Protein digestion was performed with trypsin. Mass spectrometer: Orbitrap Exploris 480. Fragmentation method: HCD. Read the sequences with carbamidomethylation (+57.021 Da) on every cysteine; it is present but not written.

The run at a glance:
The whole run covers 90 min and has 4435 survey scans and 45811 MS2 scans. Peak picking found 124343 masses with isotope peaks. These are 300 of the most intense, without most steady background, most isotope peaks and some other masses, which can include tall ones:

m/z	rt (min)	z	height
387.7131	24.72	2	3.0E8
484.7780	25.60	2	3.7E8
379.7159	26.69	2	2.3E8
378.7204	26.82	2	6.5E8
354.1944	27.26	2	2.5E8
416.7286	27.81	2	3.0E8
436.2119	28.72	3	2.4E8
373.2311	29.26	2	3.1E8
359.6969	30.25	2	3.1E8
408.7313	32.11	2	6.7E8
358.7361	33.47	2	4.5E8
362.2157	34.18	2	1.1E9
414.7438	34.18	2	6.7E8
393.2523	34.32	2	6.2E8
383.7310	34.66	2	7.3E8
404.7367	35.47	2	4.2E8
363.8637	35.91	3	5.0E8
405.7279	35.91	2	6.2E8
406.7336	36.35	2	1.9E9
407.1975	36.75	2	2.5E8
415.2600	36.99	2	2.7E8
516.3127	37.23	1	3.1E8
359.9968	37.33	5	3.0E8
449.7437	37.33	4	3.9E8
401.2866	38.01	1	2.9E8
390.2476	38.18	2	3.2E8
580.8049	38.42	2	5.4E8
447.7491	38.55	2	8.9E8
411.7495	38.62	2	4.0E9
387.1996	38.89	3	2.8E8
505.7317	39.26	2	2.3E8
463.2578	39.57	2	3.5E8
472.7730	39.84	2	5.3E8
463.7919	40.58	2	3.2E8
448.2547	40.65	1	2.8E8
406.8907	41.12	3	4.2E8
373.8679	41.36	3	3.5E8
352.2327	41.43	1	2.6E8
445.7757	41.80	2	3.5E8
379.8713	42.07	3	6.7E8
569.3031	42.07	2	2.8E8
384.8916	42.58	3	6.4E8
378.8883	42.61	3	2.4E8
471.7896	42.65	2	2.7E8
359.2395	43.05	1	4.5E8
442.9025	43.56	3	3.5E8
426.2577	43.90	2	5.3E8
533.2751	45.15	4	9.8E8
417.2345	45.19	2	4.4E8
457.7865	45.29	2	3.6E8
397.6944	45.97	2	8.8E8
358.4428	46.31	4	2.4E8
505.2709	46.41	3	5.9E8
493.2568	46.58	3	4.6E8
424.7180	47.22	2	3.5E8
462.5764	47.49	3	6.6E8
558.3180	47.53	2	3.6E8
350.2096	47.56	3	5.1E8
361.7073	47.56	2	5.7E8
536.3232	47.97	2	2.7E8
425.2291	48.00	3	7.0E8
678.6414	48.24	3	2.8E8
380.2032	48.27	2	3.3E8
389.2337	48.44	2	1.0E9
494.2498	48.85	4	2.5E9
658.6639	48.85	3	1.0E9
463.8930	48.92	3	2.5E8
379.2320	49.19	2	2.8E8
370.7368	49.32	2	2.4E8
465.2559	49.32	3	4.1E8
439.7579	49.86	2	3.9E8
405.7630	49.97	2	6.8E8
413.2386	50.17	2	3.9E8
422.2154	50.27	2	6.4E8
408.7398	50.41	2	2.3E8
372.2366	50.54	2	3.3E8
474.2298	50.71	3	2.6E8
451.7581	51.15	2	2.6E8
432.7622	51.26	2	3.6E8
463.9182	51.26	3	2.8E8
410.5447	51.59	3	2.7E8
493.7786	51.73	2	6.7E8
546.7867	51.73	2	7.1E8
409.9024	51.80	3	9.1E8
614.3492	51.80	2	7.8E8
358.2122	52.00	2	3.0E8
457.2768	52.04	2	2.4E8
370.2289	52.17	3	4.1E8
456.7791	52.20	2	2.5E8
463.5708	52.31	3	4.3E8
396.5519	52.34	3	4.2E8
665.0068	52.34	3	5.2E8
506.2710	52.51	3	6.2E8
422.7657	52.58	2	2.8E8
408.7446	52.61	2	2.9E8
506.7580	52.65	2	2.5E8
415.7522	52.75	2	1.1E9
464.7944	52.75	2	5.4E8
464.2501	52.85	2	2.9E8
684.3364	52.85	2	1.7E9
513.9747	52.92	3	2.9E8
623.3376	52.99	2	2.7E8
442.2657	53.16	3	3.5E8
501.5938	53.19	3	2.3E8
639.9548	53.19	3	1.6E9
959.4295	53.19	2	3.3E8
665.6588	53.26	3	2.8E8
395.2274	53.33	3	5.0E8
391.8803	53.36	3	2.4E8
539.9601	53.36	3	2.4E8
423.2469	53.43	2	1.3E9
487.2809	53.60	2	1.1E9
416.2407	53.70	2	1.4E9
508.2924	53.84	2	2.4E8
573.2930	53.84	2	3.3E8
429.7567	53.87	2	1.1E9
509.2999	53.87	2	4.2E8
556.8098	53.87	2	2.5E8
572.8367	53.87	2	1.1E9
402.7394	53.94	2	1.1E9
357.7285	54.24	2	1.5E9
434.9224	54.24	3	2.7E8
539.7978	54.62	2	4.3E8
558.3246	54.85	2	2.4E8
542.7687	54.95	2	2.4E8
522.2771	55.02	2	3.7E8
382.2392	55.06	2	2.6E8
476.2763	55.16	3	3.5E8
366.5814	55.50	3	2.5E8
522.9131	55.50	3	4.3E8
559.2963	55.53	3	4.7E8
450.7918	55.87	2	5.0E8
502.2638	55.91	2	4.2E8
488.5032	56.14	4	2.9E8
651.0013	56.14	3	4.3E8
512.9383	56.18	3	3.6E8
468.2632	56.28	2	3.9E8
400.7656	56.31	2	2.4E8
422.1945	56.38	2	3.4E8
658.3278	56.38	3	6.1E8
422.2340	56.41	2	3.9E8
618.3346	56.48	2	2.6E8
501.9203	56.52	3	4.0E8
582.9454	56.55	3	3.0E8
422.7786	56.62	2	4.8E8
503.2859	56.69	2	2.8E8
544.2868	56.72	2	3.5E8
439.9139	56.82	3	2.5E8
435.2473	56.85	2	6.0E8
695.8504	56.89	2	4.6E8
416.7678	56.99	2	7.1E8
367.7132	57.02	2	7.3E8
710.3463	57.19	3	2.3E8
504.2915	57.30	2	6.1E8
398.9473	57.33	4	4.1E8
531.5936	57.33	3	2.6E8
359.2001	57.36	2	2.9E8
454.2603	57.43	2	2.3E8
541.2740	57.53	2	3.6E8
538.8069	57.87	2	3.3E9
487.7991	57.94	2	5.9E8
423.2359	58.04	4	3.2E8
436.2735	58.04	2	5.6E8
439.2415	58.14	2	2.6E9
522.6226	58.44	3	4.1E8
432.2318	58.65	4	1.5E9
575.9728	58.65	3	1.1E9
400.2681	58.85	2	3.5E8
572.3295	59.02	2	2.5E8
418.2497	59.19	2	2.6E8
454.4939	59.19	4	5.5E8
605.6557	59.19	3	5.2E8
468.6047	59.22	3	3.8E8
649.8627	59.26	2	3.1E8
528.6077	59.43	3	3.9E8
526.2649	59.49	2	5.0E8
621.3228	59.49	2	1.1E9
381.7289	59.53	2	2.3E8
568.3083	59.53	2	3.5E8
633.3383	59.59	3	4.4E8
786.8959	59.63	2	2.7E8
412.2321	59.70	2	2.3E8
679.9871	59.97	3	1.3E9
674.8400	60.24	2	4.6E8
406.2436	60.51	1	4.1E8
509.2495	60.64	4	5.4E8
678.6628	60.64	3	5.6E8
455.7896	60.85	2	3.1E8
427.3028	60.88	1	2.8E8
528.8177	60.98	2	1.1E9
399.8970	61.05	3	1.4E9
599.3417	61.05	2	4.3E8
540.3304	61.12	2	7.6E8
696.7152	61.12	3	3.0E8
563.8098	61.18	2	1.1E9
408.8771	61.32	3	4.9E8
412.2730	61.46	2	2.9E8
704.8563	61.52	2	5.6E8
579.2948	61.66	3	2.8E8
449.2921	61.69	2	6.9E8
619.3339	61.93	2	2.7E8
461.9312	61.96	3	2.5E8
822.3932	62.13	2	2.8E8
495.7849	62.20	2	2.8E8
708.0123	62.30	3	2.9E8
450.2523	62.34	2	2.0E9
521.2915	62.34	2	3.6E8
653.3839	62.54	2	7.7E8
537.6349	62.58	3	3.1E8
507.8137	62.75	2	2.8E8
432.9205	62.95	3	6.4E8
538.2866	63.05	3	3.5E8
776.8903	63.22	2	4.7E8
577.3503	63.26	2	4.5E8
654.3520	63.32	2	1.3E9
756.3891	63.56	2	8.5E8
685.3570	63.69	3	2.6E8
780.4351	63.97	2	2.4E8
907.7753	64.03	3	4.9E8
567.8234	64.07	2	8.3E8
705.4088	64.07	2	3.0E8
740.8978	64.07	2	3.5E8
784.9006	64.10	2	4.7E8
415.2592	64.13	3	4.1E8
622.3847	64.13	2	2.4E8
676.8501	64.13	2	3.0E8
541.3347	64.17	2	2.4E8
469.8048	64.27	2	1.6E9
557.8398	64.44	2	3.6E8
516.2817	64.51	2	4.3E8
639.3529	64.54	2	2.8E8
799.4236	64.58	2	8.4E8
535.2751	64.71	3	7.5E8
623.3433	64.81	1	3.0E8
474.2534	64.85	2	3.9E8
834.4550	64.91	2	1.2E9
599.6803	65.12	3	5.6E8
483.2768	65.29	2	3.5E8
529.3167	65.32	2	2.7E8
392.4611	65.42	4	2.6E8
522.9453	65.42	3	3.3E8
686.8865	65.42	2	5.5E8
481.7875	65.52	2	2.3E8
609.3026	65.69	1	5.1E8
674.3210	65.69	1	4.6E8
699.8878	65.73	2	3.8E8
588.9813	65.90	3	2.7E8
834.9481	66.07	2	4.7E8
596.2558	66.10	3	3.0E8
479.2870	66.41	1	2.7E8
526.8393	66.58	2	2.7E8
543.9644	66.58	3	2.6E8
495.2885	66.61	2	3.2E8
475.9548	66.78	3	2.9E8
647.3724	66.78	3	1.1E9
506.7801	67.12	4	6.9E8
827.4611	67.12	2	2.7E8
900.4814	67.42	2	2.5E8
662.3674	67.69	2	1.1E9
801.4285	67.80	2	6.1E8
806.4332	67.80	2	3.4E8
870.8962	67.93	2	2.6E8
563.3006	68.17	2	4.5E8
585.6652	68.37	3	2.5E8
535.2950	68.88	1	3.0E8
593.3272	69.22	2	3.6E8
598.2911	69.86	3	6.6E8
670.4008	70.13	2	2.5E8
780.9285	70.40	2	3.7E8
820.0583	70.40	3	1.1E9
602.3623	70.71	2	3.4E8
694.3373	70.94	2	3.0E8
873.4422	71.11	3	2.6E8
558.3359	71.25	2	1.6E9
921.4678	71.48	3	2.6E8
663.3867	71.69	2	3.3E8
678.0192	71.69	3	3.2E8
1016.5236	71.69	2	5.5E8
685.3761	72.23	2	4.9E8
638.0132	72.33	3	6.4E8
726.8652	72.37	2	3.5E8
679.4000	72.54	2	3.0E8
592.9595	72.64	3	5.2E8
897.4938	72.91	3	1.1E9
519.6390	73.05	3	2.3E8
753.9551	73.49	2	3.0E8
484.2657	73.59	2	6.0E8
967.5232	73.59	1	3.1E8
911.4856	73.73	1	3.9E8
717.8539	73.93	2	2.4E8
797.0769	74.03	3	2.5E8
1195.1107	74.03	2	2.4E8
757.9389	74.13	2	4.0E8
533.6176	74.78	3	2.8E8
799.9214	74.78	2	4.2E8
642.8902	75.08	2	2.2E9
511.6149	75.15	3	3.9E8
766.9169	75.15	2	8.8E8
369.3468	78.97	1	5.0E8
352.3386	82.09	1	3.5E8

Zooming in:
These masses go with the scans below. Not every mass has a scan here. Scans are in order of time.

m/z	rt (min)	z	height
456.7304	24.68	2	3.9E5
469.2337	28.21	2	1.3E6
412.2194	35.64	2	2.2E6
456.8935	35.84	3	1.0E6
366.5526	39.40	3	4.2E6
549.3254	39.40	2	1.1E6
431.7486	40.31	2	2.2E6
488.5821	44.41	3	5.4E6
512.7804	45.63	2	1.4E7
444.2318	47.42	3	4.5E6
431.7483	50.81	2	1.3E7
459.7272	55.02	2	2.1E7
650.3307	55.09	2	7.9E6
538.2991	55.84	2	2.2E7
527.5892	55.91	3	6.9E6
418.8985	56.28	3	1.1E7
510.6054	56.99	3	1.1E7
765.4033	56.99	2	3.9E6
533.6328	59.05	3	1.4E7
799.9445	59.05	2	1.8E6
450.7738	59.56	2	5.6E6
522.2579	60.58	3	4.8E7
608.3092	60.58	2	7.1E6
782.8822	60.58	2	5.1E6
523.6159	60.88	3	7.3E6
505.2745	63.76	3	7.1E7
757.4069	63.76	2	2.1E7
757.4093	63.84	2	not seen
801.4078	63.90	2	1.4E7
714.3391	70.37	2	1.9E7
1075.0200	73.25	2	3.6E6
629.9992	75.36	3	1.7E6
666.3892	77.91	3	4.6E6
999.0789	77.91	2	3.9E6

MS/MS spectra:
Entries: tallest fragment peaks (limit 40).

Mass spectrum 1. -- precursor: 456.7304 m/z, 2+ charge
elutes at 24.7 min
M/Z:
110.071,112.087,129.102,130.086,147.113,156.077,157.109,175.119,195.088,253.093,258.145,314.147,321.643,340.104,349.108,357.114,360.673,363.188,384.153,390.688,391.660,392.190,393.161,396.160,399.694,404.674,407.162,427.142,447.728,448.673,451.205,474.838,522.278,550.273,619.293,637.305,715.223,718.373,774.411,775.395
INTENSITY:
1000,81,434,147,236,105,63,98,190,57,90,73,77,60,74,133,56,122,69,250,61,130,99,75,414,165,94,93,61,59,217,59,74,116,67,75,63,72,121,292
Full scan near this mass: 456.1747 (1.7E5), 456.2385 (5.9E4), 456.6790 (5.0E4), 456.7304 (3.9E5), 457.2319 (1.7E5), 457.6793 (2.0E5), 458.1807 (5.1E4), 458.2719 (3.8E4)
Ions assigned: {"Imm-H": 110.071, "y1-H2O": 129.102, "y1-NH3": 130.086, "y1": 147.113, "b2": 195.088, "y2-H2O": 258.145, "internal GGAQ": 314.147, "y3": 363.188, "p-H2O 2+": 447.728, "b5": 451.205, "a6": 522.278, "b6": 550.273, "b7-H2O": 619.293, "b7": 637.305, "y7": 718.373, "y8": 775.395}
Call: HGGAQVSEK
Confidence: very strong

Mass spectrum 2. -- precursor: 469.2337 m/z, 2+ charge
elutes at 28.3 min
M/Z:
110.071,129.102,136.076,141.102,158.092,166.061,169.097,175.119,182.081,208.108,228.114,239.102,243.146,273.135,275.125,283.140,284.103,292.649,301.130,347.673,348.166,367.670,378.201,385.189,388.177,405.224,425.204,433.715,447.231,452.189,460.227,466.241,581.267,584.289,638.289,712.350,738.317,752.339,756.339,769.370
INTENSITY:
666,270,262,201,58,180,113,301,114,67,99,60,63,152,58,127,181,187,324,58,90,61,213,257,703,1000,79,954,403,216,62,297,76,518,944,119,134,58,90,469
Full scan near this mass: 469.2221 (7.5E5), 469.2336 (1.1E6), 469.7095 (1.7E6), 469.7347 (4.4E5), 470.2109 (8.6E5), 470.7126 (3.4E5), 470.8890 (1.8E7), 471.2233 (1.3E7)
Ions assigned: {"Imm-H": 110.071, "a2": 141.102, "y1-NH3": 158.092, "b2": 169.097, "y1": 175.119, "b3-H2O": 208.108, "internal PGQ": 283.140, "y5 2+": 292.649, "y6-H2O 2+": 347.673, "y6-NH3 2+": 348.166, "y7 2+": 385.189, "y8-NH3 2+": 425.204, "y8 2+": 433.715, "y4": 447.231, "p-H2O 2+": 460.227, "y5": 584.289, "y6": 712.350, "y7-NH3": 752.339, "y7": 769.370}
Call: APGQHGQSR
Confidence: very strong

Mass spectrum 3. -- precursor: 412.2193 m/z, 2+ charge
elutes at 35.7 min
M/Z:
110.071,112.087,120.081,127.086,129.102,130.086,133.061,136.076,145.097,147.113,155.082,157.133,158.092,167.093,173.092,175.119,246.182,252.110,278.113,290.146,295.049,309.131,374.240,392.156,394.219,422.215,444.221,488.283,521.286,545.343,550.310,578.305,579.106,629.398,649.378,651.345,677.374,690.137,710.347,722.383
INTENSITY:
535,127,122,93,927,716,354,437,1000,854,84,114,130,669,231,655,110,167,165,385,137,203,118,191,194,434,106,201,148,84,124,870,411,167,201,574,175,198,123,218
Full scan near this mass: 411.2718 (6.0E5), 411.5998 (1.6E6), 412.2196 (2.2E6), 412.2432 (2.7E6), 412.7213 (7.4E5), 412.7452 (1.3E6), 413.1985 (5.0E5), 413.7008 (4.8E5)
Ions assigned: {"y1-H2O": 129.102, "y1-NH3": 130.086, "Imm-Y": 136.076, "a2": 145.097, "y1": 147.113, "b2-H2O": 155.082, "b2": 173.092, "y3": 374.240, "internal YNN": 392.156, "y4": 488.283, "y5": 651.345, "y6": 722.383}
Call: TAYNNLK
Confidence: strong

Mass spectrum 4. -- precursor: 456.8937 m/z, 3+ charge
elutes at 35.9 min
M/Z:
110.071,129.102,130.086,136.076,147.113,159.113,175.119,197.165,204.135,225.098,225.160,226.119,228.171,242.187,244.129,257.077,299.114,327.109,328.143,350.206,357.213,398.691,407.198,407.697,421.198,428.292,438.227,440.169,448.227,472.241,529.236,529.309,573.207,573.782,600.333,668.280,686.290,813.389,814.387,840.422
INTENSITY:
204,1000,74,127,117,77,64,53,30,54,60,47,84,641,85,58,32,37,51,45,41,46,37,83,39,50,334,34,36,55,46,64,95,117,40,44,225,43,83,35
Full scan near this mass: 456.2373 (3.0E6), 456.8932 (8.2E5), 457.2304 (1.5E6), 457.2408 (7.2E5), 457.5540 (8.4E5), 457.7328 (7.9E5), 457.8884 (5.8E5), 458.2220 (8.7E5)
Ions assigned: {"Imm-H": 110.071, "y1-H2O": 129.102, "y1-NH3": 130.086, "Imm-Y": 136.076, "y1": 147.113, "y2-NH3": 244.129, "y3-NH3": 357.213}
Call: HHQTYVDNLNK
Confidence: weak

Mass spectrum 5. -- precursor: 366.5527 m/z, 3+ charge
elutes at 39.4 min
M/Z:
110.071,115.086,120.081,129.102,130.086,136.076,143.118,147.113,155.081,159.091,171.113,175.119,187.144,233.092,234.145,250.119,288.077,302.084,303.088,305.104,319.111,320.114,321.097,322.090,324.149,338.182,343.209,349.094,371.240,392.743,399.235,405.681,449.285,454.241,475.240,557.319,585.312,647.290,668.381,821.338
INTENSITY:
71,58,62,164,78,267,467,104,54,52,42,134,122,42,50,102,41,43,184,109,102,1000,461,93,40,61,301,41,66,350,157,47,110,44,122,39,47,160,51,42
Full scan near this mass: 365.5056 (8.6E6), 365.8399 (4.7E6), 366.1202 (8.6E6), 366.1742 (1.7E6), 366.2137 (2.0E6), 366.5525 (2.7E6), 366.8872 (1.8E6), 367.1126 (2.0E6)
Ions assigned: {"y1": 175.119, "y6 2+": 343.209, "y3": 371.240, "y7 2+": 392.743, "y8 2+": 449.285, "y6-NH3": 668.381}
Call: EAIVTGRPVR
Confidence: strong

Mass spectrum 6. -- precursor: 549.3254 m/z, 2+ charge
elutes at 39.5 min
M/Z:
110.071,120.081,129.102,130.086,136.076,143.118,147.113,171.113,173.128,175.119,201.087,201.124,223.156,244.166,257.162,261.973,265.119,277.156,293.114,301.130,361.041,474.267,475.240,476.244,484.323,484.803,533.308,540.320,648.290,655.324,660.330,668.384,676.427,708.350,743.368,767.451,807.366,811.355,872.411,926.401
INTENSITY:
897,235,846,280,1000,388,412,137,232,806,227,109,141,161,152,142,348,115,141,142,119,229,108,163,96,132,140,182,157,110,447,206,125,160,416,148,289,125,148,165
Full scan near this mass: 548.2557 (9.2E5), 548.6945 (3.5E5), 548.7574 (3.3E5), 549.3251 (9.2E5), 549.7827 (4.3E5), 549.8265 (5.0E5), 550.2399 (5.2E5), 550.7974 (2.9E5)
Ions assigned: {"y1": 175.119, "b2": 201.087, "y2-NH3": 257.162, "y9 2+": 484.803, "p-H2O 2+": 540.320, "y6-NH3": 668.384, "y7-NH3": 767.451}
Call: EAIVTGRPVR
Confidence: moderate

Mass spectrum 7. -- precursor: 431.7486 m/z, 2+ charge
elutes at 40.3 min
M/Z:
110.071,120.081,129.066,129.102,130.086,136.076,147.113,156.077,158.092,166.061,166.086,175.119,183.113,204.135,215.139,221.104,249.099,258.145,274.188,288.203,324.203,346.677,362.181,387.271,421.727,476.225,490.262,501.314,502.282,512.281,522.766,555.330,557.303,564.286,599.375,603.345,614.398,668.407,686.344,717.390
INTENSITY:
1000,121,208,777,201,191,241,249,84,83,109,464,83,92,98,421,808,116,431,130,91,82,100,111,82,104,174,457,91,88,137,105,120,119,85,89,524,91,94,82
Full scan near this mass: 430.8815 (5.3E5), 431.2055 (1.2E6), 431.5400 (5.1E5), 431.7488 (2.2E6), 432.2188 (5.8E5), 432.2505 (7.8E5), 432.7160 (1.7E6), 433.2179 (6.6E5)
Ions assigned: {"Imm-H": 110.071, "y1-NH3": 158.092, "y1": 175.119, "a2": 221.104, "b2": 249.099, "y2": 288.203, "b3": 362.181, "y3": 387.271, "b4": 476.225, "y4": 501.314, "y5": 614.398}
Call: [Gln->pyro-Glu]-QHLNVLR
Confidence: very strong

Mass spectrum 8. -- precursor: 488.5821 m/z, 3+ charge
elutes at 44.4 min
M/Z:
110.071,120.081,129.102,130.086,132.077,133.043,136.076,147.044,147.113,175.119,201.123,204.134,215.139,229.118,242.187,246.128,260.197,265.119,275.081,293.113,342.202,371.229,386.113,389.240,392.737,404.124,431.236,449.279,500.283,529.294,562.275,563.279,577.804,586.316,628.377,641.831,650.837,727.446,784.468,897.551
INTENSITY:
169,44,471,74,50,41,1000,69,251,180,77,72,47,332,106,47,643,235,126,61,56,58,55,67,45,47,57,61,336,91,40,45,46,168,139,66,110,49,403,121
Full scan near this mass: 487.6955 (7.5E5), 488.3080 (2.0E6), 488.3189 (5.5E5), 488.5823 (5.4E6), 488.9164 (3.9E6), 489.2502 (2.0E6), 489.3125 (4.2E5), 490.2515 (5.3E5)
Ions assigned: {"Imm-C(cam)": 133.043, "Imm-Y": 136.076, "y1": 175.119, "internal VE-CO": 201.123, "internal VE": 229.118, "a2": 265.119, "internal NC": 275.081, "b2": 293.113, "internal ENC-H2O": 386.113, "y7 2+": 392.737, "internal ENC": 404.124, "y8 2+": 449.279, "y4": 500.283, "y9 2+": 529.294, "y10-NH3 2+": 577.804, "y10 2+": 586.316, "y5": 628.377, "y11-H2O 2+": 641.831, "y11 2+": 650.837, "y6": 727.446, "y7": 784.468, "y8": 897.551}
Call: YENCIGVKPVER
Confidence: very strong

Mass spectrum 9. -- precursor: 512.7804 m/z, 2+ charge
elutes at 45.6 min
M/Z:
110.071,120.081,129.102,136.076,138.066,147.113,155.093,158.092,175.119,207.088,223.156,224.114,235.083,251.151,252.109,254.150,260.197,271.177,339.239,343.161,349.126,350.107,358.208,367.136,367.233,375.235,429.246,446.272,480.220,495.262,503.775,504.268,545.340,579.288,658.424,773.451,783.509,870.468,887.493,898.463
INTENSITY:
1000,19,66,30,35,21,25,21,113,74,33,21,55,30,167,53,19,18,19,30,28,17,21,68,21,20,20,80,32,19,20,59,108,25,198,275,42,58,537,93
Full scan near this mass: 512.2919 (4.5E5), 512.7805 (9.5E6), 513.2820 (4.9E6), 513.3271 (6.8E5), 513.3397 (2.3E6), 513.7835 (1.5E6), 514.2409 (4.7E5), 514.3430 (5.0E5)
Ions assigned: {"Imm-H": 110.071, "y1-NH3": 158.092, "y1": 175.119, "a2": 224.114, "b2-NH3": 235.083, "b2": 252.109, "y2-NH3": 271.177, "internal NDL": 343.161, "b3-H2O": 349.126, "b3-NH3": 350.107, "y3-NH3": 358.208, "b3": 367.136, "y3": 375.235, "y4-NH3": 429.246, "y4": 446.272, "b4": 480.220, "p-H2O 2+": 503.775, "p-NH3 2+": 504.268, "y5": 545.340, "b5": 579.288, "y6": 658.424, "y7": 773.451, "y8-NH3": 870.468, "y8": 887.493}
Call: HNDLVASIR
Confidence: very strong

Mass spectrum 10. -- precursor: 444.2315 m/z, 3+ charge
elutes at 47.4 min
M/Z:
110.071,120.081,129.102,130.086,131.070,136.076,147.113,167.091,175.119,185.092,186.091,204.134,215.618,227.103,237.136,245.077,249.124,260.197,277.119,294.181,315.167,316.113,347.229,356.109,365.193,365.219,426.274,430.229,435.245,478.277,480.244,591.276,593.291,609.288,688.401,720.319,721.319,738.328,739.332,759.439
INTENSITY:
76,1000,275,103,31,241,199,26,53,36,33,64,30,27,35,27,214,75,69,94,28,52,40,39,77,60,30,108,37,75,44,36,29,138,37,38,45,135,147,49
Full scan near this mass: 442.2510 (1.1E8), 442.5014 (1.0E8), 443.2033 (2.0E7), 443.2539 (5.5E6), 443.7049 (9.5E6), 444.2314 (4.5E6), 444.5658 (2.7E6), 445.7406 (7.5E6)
Ions assigned: {"Imm-H": 110.071, "y1-H2O": 129.102, "y1-NH3": 130.086, "Imm-Y": 136.076, "y1": 147.113, "y3 2+": 167.091, "y2": 204.134, "y4 2+": 215.618, "b2": 237.136, "y3-H2O": 315.167, "b3": 365.193, "y4": 430.229, "b4": 478.277, "y5": 593.291, "y6-NH3": 739.332}
Call: VHQIPYYPEGK
Confidence: very strong

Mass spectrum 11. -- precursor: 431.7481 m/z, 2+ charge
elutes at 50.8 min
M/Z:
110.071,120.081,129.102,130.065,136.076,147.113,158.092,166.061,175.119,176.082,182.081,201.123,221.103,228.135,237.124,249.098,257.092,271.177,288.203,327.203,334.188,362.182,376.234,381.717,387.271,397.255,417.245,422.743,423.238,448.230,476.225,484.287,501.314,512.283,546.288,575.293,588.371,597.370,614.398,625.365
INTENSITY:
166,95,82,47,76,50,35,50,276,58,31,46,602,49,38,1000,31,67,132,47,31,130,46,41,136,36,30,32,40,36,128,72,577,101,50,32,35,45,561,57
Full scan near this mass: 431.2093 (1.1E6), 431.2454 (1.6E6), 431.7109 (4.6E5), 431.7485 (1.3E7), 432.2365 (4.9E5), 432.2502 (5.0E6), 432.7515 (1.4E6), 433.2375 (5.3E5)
The same precursor as scan 7, but 10 min later. Recurring here: that scan's b2, b3, b4, y1, y2, y3, y4 and y5.
Ions assigned: {"Imm-H": 110.071, "y1-NH3": 158.092, "y1": 175.119, "a2": 221.103, "internal LN": 228.135, "b2": 249.098, "y2-NH3": 271.177, "y2": 288.203, "internal LNV": 327.203, "a3": 334.188, "b3": 362.182, "y6 2+": 376.234, "y3": 387.271, "p-H2O 2+": 422.743, "p-NH3 2+": 423.238, "a4": 448.230, "b4": 476.225, "y4-NH3": 484.287, "y4": 501.314, "b5": 575.293, "y5-NH3": 597.370, "y5": 614.398}
Call: [Gln->pyro-Glu]-QHLNVLR
Confidence: very strong

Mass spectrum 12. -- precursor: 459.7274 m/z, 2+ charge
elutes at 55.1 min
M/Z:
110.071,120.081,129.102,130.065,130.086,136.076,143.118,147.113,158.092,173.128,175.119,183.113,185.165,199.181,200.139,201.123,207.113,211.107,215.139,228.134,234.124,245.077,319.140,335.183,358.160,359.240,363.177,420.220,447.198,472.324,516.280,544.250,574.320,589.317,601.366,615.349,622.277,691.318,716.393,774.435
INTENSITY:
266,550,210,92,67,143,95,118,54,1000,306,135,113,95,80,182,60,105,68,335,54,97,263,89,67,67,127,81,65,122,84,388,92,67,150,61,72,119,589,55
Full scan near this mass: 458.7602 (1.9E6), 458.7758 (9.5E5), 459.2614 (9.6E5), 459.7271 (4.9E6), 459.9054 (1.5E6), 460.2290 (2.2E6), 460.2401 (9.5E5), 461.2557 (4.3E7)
Ions assigned: {"Imm-H": 110.071, "Imm-F": 120.081, "Imm-Y": 136.076, "a2": 200.139, "b2-NH3": 211.107, "b2": 228.134, "y2": 319.140, "internal PGAH": 363.177, "y4": 447.198, "y5": 544.250, "y6": 691.318}
Call: INFPGAHY
Confidence: very strong

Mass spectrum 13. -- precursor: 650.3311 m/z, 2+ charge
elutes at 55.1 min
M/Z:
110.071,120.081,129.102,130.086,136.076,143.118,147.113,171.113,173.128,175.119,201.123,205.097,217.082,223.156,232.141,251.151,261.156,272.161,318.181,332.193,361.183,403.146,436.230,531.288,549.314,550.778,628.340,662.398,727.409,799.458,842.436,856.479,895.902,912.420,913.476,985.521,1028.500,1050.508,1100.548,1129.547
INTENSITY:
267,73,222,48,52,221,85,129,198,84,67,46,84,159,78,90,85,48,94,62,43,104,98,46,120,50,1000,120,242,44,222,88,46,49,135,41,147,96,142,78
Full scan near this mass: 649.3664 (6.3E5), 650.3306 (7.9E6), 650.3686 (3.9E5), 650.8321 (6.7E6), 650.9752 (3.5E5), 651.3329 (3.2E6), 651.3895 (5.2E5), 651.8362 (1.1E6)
Ions assigned: {"a2": 143.118, "b2": 171.113, "y1": 175.119, "internal TD": 217.082, "y2": 232.141, "b3": 272.161, "y3": 361.183, "internal TDAD": 403.146, "y5": 531.288, "y6": 628.340, "y7": 727.409, "y8": 842.436, "y9": 913.476, "y10": 1028.500, "b11-H2O": 1050.508, "y11": 1129.547}
Call: GLTDADVPGIEGR
Confidence: very strong

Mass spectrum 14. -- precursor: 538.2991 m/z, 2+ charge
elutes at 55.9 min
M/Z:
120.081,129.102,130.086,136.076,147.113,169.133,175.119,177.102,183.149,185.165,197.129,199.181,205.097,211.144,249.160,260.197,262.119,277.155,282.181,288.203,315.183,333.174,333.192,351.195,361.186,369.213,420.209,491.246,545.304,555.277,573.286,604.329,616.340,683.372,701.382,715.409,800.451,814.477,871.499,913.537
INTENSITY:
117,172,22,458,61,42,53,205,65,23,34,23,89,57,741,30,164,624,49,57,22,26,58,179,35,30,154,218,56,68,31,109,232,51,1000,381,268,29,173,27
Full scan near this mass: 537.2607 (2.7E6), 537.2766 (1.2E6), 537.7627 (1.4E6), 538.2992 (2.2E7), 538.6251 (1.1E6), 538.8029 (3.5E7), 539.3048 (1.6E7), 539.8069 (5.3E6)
Ions assigned: {"Imm-F": 120.081, "y1": 175.119, "a2": 177.102, "b2": 205.097, "b3": 262.119, "y2": 288.203, "a4": 333.192, "b4": 361.186, "y4": 545.304, "y5": 616.340, "y6": 715.409, "y7": 814.477, "y8": 871.499}
Call: GFGVVAQEIR
Confidence: very strong

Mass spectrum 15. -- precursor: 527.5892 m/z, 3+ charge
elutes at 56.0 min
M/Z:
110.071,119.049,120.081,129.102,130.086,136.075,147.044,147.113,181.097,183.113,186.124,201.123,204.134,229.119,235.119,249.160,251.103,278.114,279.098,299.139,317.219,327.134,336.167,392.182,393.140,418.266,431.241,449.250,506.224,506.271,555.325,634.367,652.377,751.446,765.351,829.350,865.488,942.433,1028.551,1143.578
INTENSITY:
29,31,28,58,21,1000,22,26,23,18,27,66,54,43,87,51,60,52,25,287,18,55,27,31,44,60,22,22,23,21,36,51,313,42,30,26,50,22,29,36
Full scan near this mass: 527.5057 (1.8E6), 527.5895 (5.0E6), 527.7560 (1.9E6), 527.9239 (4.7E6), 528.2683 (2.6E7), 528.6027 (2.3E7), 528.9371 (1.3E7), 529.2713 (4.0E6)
Ions assigned: {"Imm-H": 110.071, "Imm-F": 120.081, "Imm-Y": 136.075, "internal IS-H2O": 183.113, "internal IS": 201.123, "y3 2+": 235.119, "y7-CH4SO": 765.351, "y7": 829.350, "y8": 942.433}
Call: YQIPHISTGDM[Oxidation]FR
Confidence: strong

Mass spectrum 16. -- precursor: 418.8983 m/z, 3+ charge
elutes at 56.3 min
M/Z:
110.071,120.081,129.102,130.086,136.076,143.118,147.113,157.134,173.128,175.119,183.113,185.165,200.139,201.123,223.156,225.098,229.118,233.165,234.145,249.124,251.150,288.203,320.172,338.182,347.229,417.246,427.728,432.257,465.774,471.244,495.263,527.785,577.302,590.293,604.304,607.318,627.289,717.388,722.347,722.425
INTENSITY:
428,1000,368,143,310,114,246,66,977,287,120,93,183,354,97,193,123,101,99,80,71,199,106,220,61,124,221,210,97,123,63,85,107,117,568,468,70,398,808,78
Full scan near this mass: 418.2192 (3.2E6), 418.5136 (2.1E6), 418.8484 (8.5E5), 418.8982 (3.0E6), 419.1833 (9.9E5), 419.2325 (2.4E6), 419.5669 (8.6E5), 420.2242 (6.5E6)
Ions assigned: {"Imm-H": 110.071, "a2": 173.128, "y1": 175.119, "b2-H2O": 183.113, "b2": 201.123, "internal LSH-H2O": 320.172, "internal LSH": 338.182, "y8 2+": 427.728, "y4": 432.257, "y9 2+": 471.244, "y10 2+": 527.785, "y6": 604.304, "y7": 717.388}
Call: SLLSHIGDGLSR
Confidence: very strong

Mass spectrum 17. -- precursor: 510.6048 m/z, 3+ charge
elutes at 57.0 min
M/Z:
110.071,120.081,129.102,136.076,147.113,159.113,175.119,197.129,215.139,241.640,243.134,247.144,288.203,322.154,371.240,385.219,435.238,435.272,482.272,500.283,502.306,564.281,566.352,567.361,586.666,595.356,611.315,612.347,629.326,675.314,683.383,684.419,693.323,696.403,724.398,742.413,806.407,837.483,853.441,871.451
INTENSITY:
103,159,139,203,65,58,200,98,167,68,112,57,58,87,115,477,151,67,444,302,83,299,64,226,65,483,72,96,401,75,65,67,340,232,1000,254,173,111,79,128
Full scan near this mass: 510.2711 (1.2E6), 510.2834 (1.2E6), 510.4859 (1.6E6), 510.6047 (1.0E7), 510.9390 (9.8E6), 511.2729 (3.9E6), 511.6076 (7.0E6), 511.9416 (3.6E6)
Ions assigned: {"b2-NH3 2+": 120.081, "y1": 175.119, "internal LE-CO": 215.139, "b4 2+": 241.640, "internal LE": 243.134, "y2": 322.154, "y3-CH4SO": 371.240, "b3": 385.219, "y3": 435.238, "b4": 482.272, "y4-CH4SO": 500.283, "y4": 564.281, "a5": 567.361, "b5": 595.356, "y5-CH4SO": 629.326, "y5-H2O": 675.314, "y5": 693.323, "a6": 696.403, "b6": 724.398, "y6-CH4SO": 742.413, "y6": 806.407, "b7": 837.483, "y7-CH4SO": 871.451}
Call: RVEPLELEELM[Oxidation]R
Confidence: very strong

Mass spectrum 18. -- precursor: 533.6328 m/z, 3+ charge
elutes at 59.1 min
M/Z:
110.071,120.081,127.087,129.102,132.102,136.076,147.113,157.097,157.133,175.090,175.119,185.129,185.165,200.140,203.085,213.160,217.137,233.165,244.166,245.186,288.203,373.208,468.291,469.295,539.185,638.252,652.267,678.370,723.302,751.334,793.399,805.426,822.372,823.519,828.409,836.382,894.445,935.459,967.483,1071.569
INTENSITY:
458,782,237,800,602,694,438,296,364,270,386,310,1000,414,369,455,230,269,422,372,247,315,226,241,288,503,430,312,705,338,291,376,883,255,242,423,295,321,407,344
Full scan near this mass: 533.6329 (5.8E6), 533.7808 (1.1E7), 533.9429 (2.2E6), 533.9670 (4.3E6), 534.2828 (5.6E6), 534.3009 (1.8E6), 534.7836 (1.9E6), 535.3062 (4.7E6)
Ions assigned: {"y1-H2O": 129.102, "y1": 147.113, "a2": 185.165, "b2": 213.160, "y2": 244.166, "b13 2+": 678.370, "y10": 1071.569}
Call: VLAMIDGEAVDKLPK
Confidence: strong

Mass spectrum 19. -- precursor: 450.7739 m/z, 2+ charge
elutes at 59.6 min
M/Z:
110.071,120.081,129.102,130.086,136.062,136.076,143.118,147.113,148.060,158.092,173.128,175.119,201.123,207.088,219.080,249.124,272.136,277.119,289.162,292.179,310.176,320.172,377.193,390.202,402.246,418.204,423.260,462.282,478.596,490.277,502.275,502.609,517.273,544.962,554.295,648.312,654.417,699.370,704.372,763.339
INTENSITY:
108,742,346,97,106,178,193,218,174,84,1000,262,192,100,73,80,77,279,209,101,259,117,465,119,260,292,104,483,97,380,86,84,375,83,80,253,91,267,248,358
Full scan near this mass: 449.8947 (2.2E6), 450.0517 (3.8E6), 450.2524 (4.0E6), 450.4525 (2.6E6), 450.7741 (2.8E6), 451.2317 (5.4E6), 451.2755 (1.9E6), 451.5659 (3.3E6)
Ions assigned: {"y1": 148.060, "b6": 654.417}
Call: KGLLLEVE
Confidence: weak

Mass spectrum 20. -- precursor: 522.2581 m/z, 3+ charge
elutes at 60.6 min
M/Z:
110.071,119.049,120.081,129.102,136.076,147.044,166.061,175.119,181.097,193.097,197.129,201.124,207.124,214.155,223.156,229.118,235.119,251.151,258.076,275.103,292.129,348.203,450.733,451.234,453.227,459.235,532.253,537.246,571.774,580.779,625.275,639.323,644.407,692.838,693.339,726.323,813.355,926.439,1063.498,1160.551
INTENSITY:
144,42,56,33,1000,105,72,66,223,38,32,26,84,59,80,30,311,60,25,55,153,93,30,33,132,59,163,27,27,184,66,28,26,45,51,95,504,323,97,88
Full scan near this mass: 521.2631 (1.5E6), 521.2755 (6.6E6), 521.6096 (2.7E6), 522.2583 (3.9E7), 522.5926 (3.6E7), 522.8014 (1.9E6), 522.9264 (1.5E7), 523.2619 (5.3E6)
Ions assigned: {"Imm-H": 110.071, "Imm-F": 120.081, "Imm-Y": 136.076, "y1": 175.119, "internal IS": 201.124, "internal PH-CO": 207.124, "internal HI-CO": 223.156, "internal PH": 235.119, "internal HI": 251.151, "b2-NH3": 275.103, "b2": 292.129, "internal IPH": 348.203, "y3": 453.227, "y9 2+": 532.253, "y10-H2O 2+": 571.774, "y10 2+": 580.779, "y5": 625.275, "b5": 639.323, "y12-NH3 2+": 692.838, "y12-NH3 2+ M+1": 693.339, "y6": 726.323, "y7": 813.355, "y8": 926.439, "y9": 1063.498, "y10": 1160.551}
Call: YQIPHISTGDMFR
Confidence: very strong

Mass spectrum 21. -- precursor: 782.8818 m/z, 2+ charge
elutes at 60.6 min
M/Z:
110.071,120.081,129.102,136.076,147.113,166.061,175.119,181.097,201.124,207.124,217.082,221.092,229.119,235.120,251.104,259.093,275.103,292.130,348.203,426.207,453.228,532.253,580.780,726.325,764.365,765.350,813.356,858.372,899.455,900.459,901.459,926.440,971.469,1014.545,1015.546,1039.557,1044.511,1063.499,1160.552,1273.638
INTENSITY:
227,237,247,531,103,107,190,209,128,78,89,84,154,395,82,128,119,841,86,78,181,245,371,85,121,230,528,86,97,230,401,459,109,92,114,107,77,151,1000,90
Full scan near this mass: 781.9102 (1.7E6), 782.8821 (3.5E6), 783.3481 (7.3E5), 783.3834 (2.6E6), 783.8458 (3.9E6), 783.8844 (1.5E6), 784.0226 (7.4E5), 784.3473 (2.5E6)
The same neutral mass as scan 20, at another charge and at about the same time. Recurring here: that scan's y3, y6, y7, y8, y9, y9 2+, y10 and y10 2+.
Ions assigned: {"Imm-H": 110.071, "Imm-F": 120.081, "Imm-Y": 136.076, "y1": 175.119, "internal IS": 201.124, "internal PH-CO": 207.124, "internal PH": 235.120, "b2-NH3": 275.103, "b2": 292.130, "internal IPH": 348.203, "y3": 453.228, "y9 2+": 532.253, "y10 2+": 580.780, "y6": 726.325, "y7": 813.356, "y8": 926.440, "y9": 1063.499, "y10": 1160.552, "y11": 1273.638}
Call: YQIPHISTGDMFR
Confidence: very strong

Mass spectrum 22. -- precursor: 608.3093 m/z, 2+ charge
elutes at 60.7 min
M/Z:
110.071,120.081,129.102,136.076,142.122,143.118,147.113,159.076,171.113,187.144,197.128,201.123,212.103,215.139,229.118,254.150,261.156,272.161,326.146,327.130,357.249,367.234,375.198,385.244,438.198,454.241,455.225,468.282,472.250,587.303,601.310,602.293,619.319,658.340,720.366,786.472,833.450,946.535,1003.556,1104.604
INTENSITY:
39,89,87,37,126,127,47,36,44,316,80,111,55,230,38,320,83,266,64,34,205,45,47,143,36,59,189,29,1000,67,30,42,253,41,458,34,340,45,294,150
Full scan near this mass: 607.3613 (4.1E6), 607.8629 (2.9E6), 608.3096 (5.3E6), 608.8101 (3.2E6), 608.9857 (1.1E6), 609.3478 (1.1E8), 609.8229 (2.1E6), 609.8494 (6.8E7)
Ions assigned: {"y1-H2O": 129.102, "y1": 147.113, "a2": 201.123, "b2": 229.118, "y5": 587.303, "y6": 658.340}
Call: DLTDLAPDDLK
Confidence: strong

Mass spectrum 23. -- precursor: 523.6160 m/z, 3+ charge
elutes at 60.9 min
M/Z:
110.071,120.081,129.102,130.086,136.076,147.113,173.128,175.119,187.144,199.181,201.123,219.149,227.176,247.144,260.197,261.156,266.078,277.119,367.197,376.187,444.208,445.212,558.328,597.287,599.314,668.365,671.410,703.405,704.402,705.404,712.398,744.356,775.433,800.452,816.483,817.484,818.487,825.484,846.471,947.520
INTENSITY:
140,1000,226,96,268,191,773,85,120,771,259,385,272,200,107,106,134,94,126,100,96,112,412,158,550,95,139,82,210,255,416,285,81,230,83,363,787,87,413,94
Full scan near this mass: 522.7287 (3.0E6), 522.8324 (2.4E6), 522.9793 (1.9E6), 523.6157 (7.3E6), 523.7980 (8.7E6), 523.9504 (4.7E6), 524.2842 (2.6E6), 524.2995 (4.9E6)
Ions assigned: {"Imm-F": 120.081, "y1-H2O": 129.102, "y1-NH3": 130.086, "Imm-Y": 136.076, "y1": 147.113, "y3": 367.197, "y5": 597.287, "b5": 599.314, "b6": 712.398, "y6": 744.356, "b7": 825.484}
Call: IRDVDLIFTEGYK
Confidence: very strong

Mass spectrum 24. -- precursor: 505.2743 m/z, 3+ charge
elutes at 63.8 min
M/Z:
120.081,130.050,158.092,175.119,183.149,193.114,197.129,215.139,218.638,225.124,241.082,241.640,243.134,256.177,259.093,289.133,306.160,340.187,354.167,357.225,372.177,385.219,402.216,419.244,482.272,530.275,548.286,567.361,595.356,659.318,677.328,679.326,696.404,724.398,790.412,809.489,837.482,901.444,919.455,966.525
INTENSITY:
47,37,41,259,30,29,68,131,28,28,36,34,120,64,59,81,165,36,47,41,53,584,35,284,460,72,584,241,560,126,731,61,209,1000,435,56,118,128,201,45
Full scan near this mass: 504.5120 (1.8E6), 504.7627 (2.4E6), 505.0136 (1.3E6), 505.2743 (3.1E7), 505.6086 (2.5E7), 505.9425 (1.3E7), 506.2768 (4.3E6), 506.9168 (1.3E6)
Relative to scan 17, this peptide measures about 15.99 Da lighter. Recurring here: scan 17's b3, b4, b4 2+, b5, b6, b7 and y1. Shifted by that mass: scan 17's y2 to 306.160, y3 to 419.244, y4 to 548.286, y5 to 677.328, y6 to 790.412.
Ions assigned: {"b2-NH3 2+": 120.081, "y1-NH3": 158.092, "y1": 175.119, "b3 2+": 193.114, "internal LE-CO": 215.139, "internal LE-H2O": 225.124, "internal EE-H2O": 241.082, "b4 2+": 241.640, "internal LE": 243.134, "b2": 256.177, "internal EE": 259.093, "y2-NH3": 289.133, "y2": 306.160, "internal EPL": 340.187, "internal ELE-H2O": 354.167, "a3": 357.225, "internal ELE": 372.177, "b3": 385.219, "y3-NH3": 402.216, "y3": 419.244, "b4": 482.272, "y4-H2O": 530.275, "y4": 548.286, "a5": 567.361, "b5": 595.356, "y5-H2O": 659.318, "y5": 677.328, "a6": 696.404, "b6": 724.398, "y6": 790.412, "a7": 809.489, "b7": 837.482, "y7-H2O": 901.444, "y7": 919.455, "b8": 966.525}
Call: RVEPLELEELMR
Confidence: very strong

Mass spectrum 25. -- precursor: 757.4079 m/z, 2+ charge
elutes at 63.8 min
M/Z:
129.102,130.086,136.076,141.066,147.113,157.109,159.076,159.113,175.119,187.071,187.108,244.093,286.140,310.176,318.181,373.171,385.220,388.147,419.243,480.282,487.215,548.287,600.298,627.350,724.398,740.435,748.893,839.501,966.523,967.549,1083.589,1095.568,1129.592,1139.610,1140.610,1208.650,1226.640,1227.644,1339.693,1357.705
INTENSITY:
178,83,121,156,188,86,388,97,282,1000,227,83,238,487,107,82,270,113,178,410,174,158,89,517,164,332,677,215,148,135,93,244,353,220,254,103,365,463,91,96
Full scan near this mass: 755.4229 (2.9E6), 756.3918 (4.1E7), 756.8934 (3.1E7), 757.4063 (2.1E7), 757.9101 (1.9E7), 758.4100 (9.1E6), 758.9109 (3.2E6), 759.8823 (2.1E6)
Same neutral mass as scan 24, in a different charge state and at about the same time. The peaks in common include that scan's b3, b6, b8, y1, y3 and y4.
Ions assigned: {"y1-H2O": 157.109, "y1": 175.119, "b3": 385.220, "y3": 419.243, "y4": 548.287, "b6": 724.398, "p-NH3 2+": 748.893, "b8": 966.523, "b9": 1095.568, "y9": 1129.592, "b10": 1208.650, "b11": 1339.693, "y11": 1357.705}
Call: RVEPLELEELMR
Confidence: very strong
Likely also present: GEVSGDQVIFGIYK, charge 2, m/z 756.39; its peaks: y1 147.113, b2 187.071, b3 286.140, y2 310.176, b4 373.171, y4 480.282, y5 627.350, y6 740.435, y7 839.501, y10 1139.610, y11 1226.640

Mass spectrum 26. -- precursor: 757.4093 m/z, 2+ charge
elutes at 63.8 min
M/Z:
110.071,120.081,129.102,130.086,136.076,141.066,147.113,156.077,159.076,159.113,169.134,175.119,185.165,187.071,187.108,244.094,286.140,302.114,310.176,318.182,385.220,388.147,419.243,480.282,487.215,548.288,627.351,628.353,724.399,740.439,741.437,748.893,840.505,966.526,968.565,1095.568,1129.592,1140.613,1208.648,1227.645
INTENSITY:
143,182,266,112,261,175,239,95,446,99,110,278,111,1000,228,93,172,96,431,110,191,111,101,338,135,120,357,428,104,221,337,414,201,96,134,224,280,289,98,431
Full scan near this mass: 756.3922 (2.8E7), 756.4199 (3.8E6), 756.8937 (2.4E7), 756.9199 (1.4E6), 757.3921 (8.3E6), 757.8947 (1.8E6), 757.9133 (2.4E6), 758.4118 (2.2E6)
The same precursor as scan 25 and at about the same time. Shared peaks include that scan's b6, b8, b9, b10, y1, y3, y4 and y9.
Ions assigned: {"y1": 175.119, "b3": 385.220, "y3": 419.243, "y4": 548.288, "b6": 724.399, "p-NH3 2+": 748.893, "b8": 966.526, "b9": 1095.568, "y9": 1129.592, "b10": 1208.648}
Call: RVEPLELEELMR
Confidence: very strong
Likely also present: GEVSGDQVIFGIYK, charge 2, m/z 756.39; its peaks: y1 147.113, b2 187.071, b3 286.140, y2 310.176, y4 480.282, y5 627.351, y6 740.439

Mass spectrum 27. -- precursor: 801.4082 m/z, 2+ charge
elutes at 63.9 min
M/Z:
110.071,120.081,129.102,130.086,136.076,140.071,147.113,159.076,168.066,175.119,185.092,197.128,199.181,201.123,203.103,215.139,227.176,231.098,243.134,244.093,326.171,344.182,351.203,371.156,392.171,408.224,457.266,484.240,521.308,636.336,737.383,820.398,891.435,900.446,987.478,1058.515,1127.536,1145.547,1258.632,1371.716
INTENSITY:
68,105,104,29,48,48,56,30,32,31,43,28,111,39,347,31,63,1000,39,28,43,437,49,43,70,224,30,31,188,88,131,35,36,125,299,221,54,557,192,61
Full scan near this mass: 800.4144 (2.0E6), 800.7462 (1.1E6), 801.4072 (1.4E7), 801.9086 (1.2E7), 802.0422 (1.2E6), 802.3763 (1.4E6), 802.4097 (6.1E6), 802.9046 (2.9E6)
Ions assigned: {"Imm-F": 120.081, "y1-H2O": 129.102, "y1-NH3": 130.086, "Imm-Y": 136.076, "y1": 147.113, "internal SA": 159.076, "internal LL-CO": 199.181, "internal LS": 201.123, "a2": 203.103, "internal EL-CO": 215.139, "internal LL": 227.176, "b2": 231.098, "internal EL": 243.134, "b3-H2O": 326.171, "b3": 344.182, "y3": 351.203, "y4": 408.224, "b4": 457.266, "y5": 521.308, "y6": 636.336, "y7": 737.383, "y8": 900.446, "y9": 987.478, "y10": 1058.515, "y11-H2O": 1127.536, "y11": 1145.547, "y12": 1258.632, "y13": 1371.716}
Call: TELLSASYTDIGGFK
Confidence: very strong

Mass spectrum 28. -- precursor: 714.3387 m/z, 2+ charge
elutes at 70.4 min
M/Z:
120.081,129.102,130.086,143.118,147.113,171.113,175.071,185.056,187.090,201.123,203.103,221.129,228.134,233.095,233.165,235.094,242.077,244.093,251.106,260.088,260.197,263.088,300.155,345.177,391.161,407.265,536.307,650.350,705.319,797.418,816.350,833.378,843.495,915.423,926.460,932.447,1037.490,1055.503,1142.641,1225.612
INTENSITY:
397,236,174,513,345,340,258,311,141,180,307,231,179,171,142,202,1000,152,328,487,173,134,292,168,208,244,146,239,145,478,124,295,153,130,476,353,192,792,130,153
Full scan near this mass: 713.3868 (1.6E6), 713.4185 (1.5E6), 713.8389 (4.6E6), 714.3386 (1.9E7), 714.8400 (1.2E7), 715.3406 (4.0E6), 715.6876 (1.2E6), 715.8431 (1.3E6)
Ions assigned: {"Imm-F": 120.081, "y1-H2O": 129.102, "y1-NH3": 130.086, "internal GL-CO": 143.118, "y1": 147.113, "internal GL": 171.113, "a2": 175.071, "b2-H2O": 185.056, "b3-H2O": 242.077, "internal NE": 244.093, "b3": 260.088, "y2": 260.197, "internal GLE": 300.155, "internal EFN": 391.161, "y3": 407.265, "y4": 536.307, "y5": 650.350, "y6": 797.418, "y7": 926.460, "y8-H2O": 1037.490, "y8": 1055.503, "y10": 1225.612}
Call: DSGLEEFNEFLK
Confidence: very strong

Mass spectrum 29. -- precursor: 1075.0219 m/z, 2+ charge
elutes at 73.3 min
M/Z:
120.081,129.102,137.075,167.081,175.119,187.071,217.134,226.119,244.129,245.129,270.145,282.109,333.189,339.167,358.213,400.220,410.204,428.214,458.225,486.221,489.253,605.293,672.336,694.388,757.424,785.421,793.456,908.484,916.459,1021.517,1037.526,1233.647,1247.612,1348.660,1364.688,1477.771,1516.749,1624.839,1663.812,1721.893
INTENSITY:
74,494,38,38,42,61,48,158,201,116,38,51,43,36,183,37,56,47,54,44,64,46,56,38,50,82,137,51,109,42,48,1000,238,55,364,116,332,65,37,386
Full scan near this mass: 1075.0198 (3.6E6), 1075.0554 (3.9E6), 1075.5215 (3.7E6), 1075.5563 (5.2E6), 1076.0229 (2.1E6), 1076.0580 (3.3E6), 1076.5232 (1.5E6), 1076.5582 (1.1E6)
Ions assigned: {"Imm-F": 120.081, "y1": 175.119, "b2": 187.071, "internal PAT": 270.145, "internal LFP": 358.213, "a5": 458.225, "b5": 486.221, "y6-NH3": 757.424, "y8": 1021.517, "y10": 1247.612, "y11": 1348.660, "y13": 1516.749, "y14": 1663.812}
Call: GEEGLFPATPESCIEIMLR
Confidence: strong

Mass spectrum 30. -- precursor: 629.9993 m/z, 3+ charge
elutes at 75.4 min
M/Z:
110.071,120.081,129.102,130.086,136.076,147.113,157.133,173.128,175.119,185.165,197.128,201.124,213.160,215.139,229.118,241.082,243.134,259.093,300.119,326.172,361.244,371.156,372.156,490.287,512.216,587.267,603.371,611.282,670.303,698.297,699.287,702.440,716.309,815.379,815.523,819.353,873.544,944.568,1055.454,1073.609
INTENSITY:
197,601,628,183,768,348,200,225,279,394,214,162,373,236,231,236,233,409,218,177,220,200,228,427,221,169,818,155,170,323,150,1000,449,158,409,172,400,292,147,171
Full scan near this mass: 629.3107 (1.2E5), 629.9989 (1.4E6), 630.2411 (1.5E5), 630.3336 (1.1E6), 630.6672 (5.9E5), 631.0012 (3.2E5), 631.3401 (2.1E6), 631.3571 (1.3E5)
Ions assigned: {"y1-H2O": 129.102, "y1-NH3": 130.086, "y1": 147.113, "internal LS-CO": 173.128, "internal IV-CO": 185.165, "internal TI-H2O": 197.128, "internal LS": 201.124, "internal IV": 213.160, "internal TI": 215.139, "internal EV": 229.118, "internal EE-H2O": 241.082, "internal EI": 243.134, "internal EE": 259.093, "y3": 361.244, "y4": 490.287, "b5": 587.267, "y5": 603.371, "b6-H2O": 698.297, "b6-NH3": 699.287, "y6": 702.440, "b6": 716.309, "b7": 815.379, "y7": 815.523, "y8": 944.568, "b9-H2O": 1055.454, "y9": 1073.609}
Call: QLSEEEVEEIVIETIK
Confidence: very strong

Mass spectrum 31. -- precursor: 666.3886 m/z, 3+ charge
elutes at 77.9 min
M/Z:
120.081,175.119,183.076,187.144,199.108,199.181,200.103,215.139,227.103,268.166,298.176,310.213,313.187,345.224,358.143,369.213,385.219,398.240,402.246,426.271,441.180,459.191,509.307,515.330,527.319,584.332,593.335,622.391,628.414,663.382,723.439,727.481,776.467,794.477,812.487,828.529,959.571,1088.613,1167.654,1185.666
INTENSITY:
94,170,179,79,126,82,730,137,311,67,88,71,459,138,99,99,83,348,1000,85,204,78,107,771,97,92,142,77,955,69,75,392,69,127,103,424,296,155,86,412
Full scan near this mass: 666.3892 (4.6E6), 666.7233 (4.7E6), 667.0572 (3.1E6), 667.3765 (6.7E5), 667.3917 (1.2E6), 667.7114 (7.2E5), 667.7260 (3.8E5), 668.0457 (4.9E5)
Ions assigned: {"y1": 175.119, "b2-NH3": 183.076, "internal LT-CO": 187.144, "internal PE-CO": 199.108, "b2": 200.103, "internal LT": 215.139, "internal PE": 227.103, "b3": 313.187, "y3": 345.224, "internal PEM": 358.143, "y4-NH3": 385.219, "y4": 402.246, "b4": 426.271, "internal PEMT": 459.191, "b5-H2O": 509.307, "y5": 515.330, "b5": 527.319, "y11-H2O 2+": 584.332, "y11 2+": 593.335, "b6-H2O": 622.391, "y6": 628.414, "b7-H2O": 723.439, "y7": 727.481, "b8-H2O": 794.477, "b8": 812.487, "y8": 828.529, "y9": 959.571, "y10": 1088.613, "y11-H2O": 1167.654, "y11": 1185.666}
Call: AQLLTLTAPEMTVLLGGLR
Confidence: very strong

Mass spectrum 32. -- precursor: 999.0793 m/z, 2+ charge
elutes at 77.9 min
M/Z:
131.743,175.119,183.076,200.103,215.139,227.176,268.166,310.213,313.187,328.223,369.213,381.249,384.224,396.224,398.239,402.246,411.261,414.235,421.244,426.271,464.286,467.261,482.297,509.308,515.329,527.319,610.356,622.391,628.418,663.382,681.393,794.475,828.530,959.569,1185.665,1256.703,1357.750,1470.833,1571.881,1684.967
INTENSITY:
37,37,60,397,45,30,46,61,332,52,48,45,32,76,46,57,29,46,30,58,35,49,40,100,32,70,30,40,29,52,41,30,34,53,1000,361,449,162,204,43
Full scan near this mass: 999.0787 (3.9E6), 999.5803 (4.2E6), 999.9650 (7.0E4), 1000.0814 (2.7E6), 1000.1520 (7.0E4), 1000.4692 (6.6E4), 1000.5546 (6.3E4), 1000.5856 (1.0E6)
Same neutral mass as scan 31, in a different charge state and at about the same time. Shared peaks include that scan's b5, y1, y4, y5, y6, y8, y9 and y11.
Ions assigned: {"y1": 175.119, "b2-NH3": 183.076, "b2": 200.103, "internal LT": 215.139, "internal LL": 227.176, "internal LLT-H2O": 310.213, "b3": 313.187, "internal LLT": 328.223, "y4": 402.246, "b4": 426.271, "b5-H2O": 509.308, "y5": 515.329, "b5": 527.319, "b6-H2O": 622.391, "y6": 628.418, "b8-H2O": 794.475, "y8": 828.530, "y9": 959.569, "y11": 1185.665, "y12": 1256.703, "y13": 1357.750, "y14": 1470.833, "y15": 1571.881, "y16": 1684.967}
Call: AQLLTLTAPEMTVLLGGLR
Confidence: very strong

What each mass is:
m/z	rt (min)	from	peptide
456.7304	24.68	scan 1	HGGAQVSEK
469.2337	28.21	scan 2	APGQHGQSR
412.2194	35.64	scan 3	TAYNNLK
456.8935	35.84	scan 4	HHQTYVDNLNK (uncertain)
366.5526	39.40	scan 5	EAIVTGRPVR
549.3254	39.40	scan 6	EAIVTGRPVR (uncertain)
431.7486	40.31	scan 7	[Gln->pyro-Glu]-QHLNVLR
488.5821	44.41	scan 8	YENCIGVKPVER
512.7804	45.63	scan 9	HNDLVASIR
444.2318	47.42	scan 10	VHQIPYYPEGK
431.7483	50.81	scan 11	[Gln->pyro-Glu]-QHLNVLR
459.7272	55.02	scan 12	INFPGAHY
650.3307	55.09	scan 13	GLTDADVPGIEGR
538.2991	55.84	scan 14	GFGVVAQEIR
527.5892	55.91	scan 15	YQIPHISTGDM[Oxidation]FR
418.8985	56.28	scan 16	SLLSHIGDGLSR
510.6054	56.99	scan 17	RVEPLELEELM[Oxidation]R
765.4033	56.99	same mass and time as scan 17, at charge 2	RVEPLELEELM[Oxidation]R
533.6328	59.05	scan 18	VLAMIDGEAVDKLPK
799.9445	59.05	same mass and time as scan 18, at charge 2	VLAMIDGEAVDKLPK
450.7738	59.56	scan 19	KGLLLEVE (only a guess)
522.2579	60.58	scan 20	YQIPHISTGDMFR
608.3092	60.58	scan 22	DLTDLAPDDLK
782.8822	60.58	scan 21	YQIPHISTGDMFR
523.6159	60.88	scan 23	IRDVDLIFTEGYK
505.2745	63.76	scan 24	RVEPLELEELMR
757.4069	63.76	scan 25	RVEPLELEELMR
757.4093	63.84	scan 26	RVEPLELEELMR
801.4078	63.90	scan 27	TELLSASYTDIGGFK
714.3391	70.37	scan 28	DSGLEEFNEFLK
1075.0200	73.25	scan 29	GEEGLFPATPESCIEIMLR
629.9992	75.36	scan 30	QLSEEEVEEIVIETIK
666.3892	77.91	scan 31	AQLLTLTAPEMTVLLGGLR
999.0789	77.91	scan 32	AQLLTLTAPEMTVLLGGLR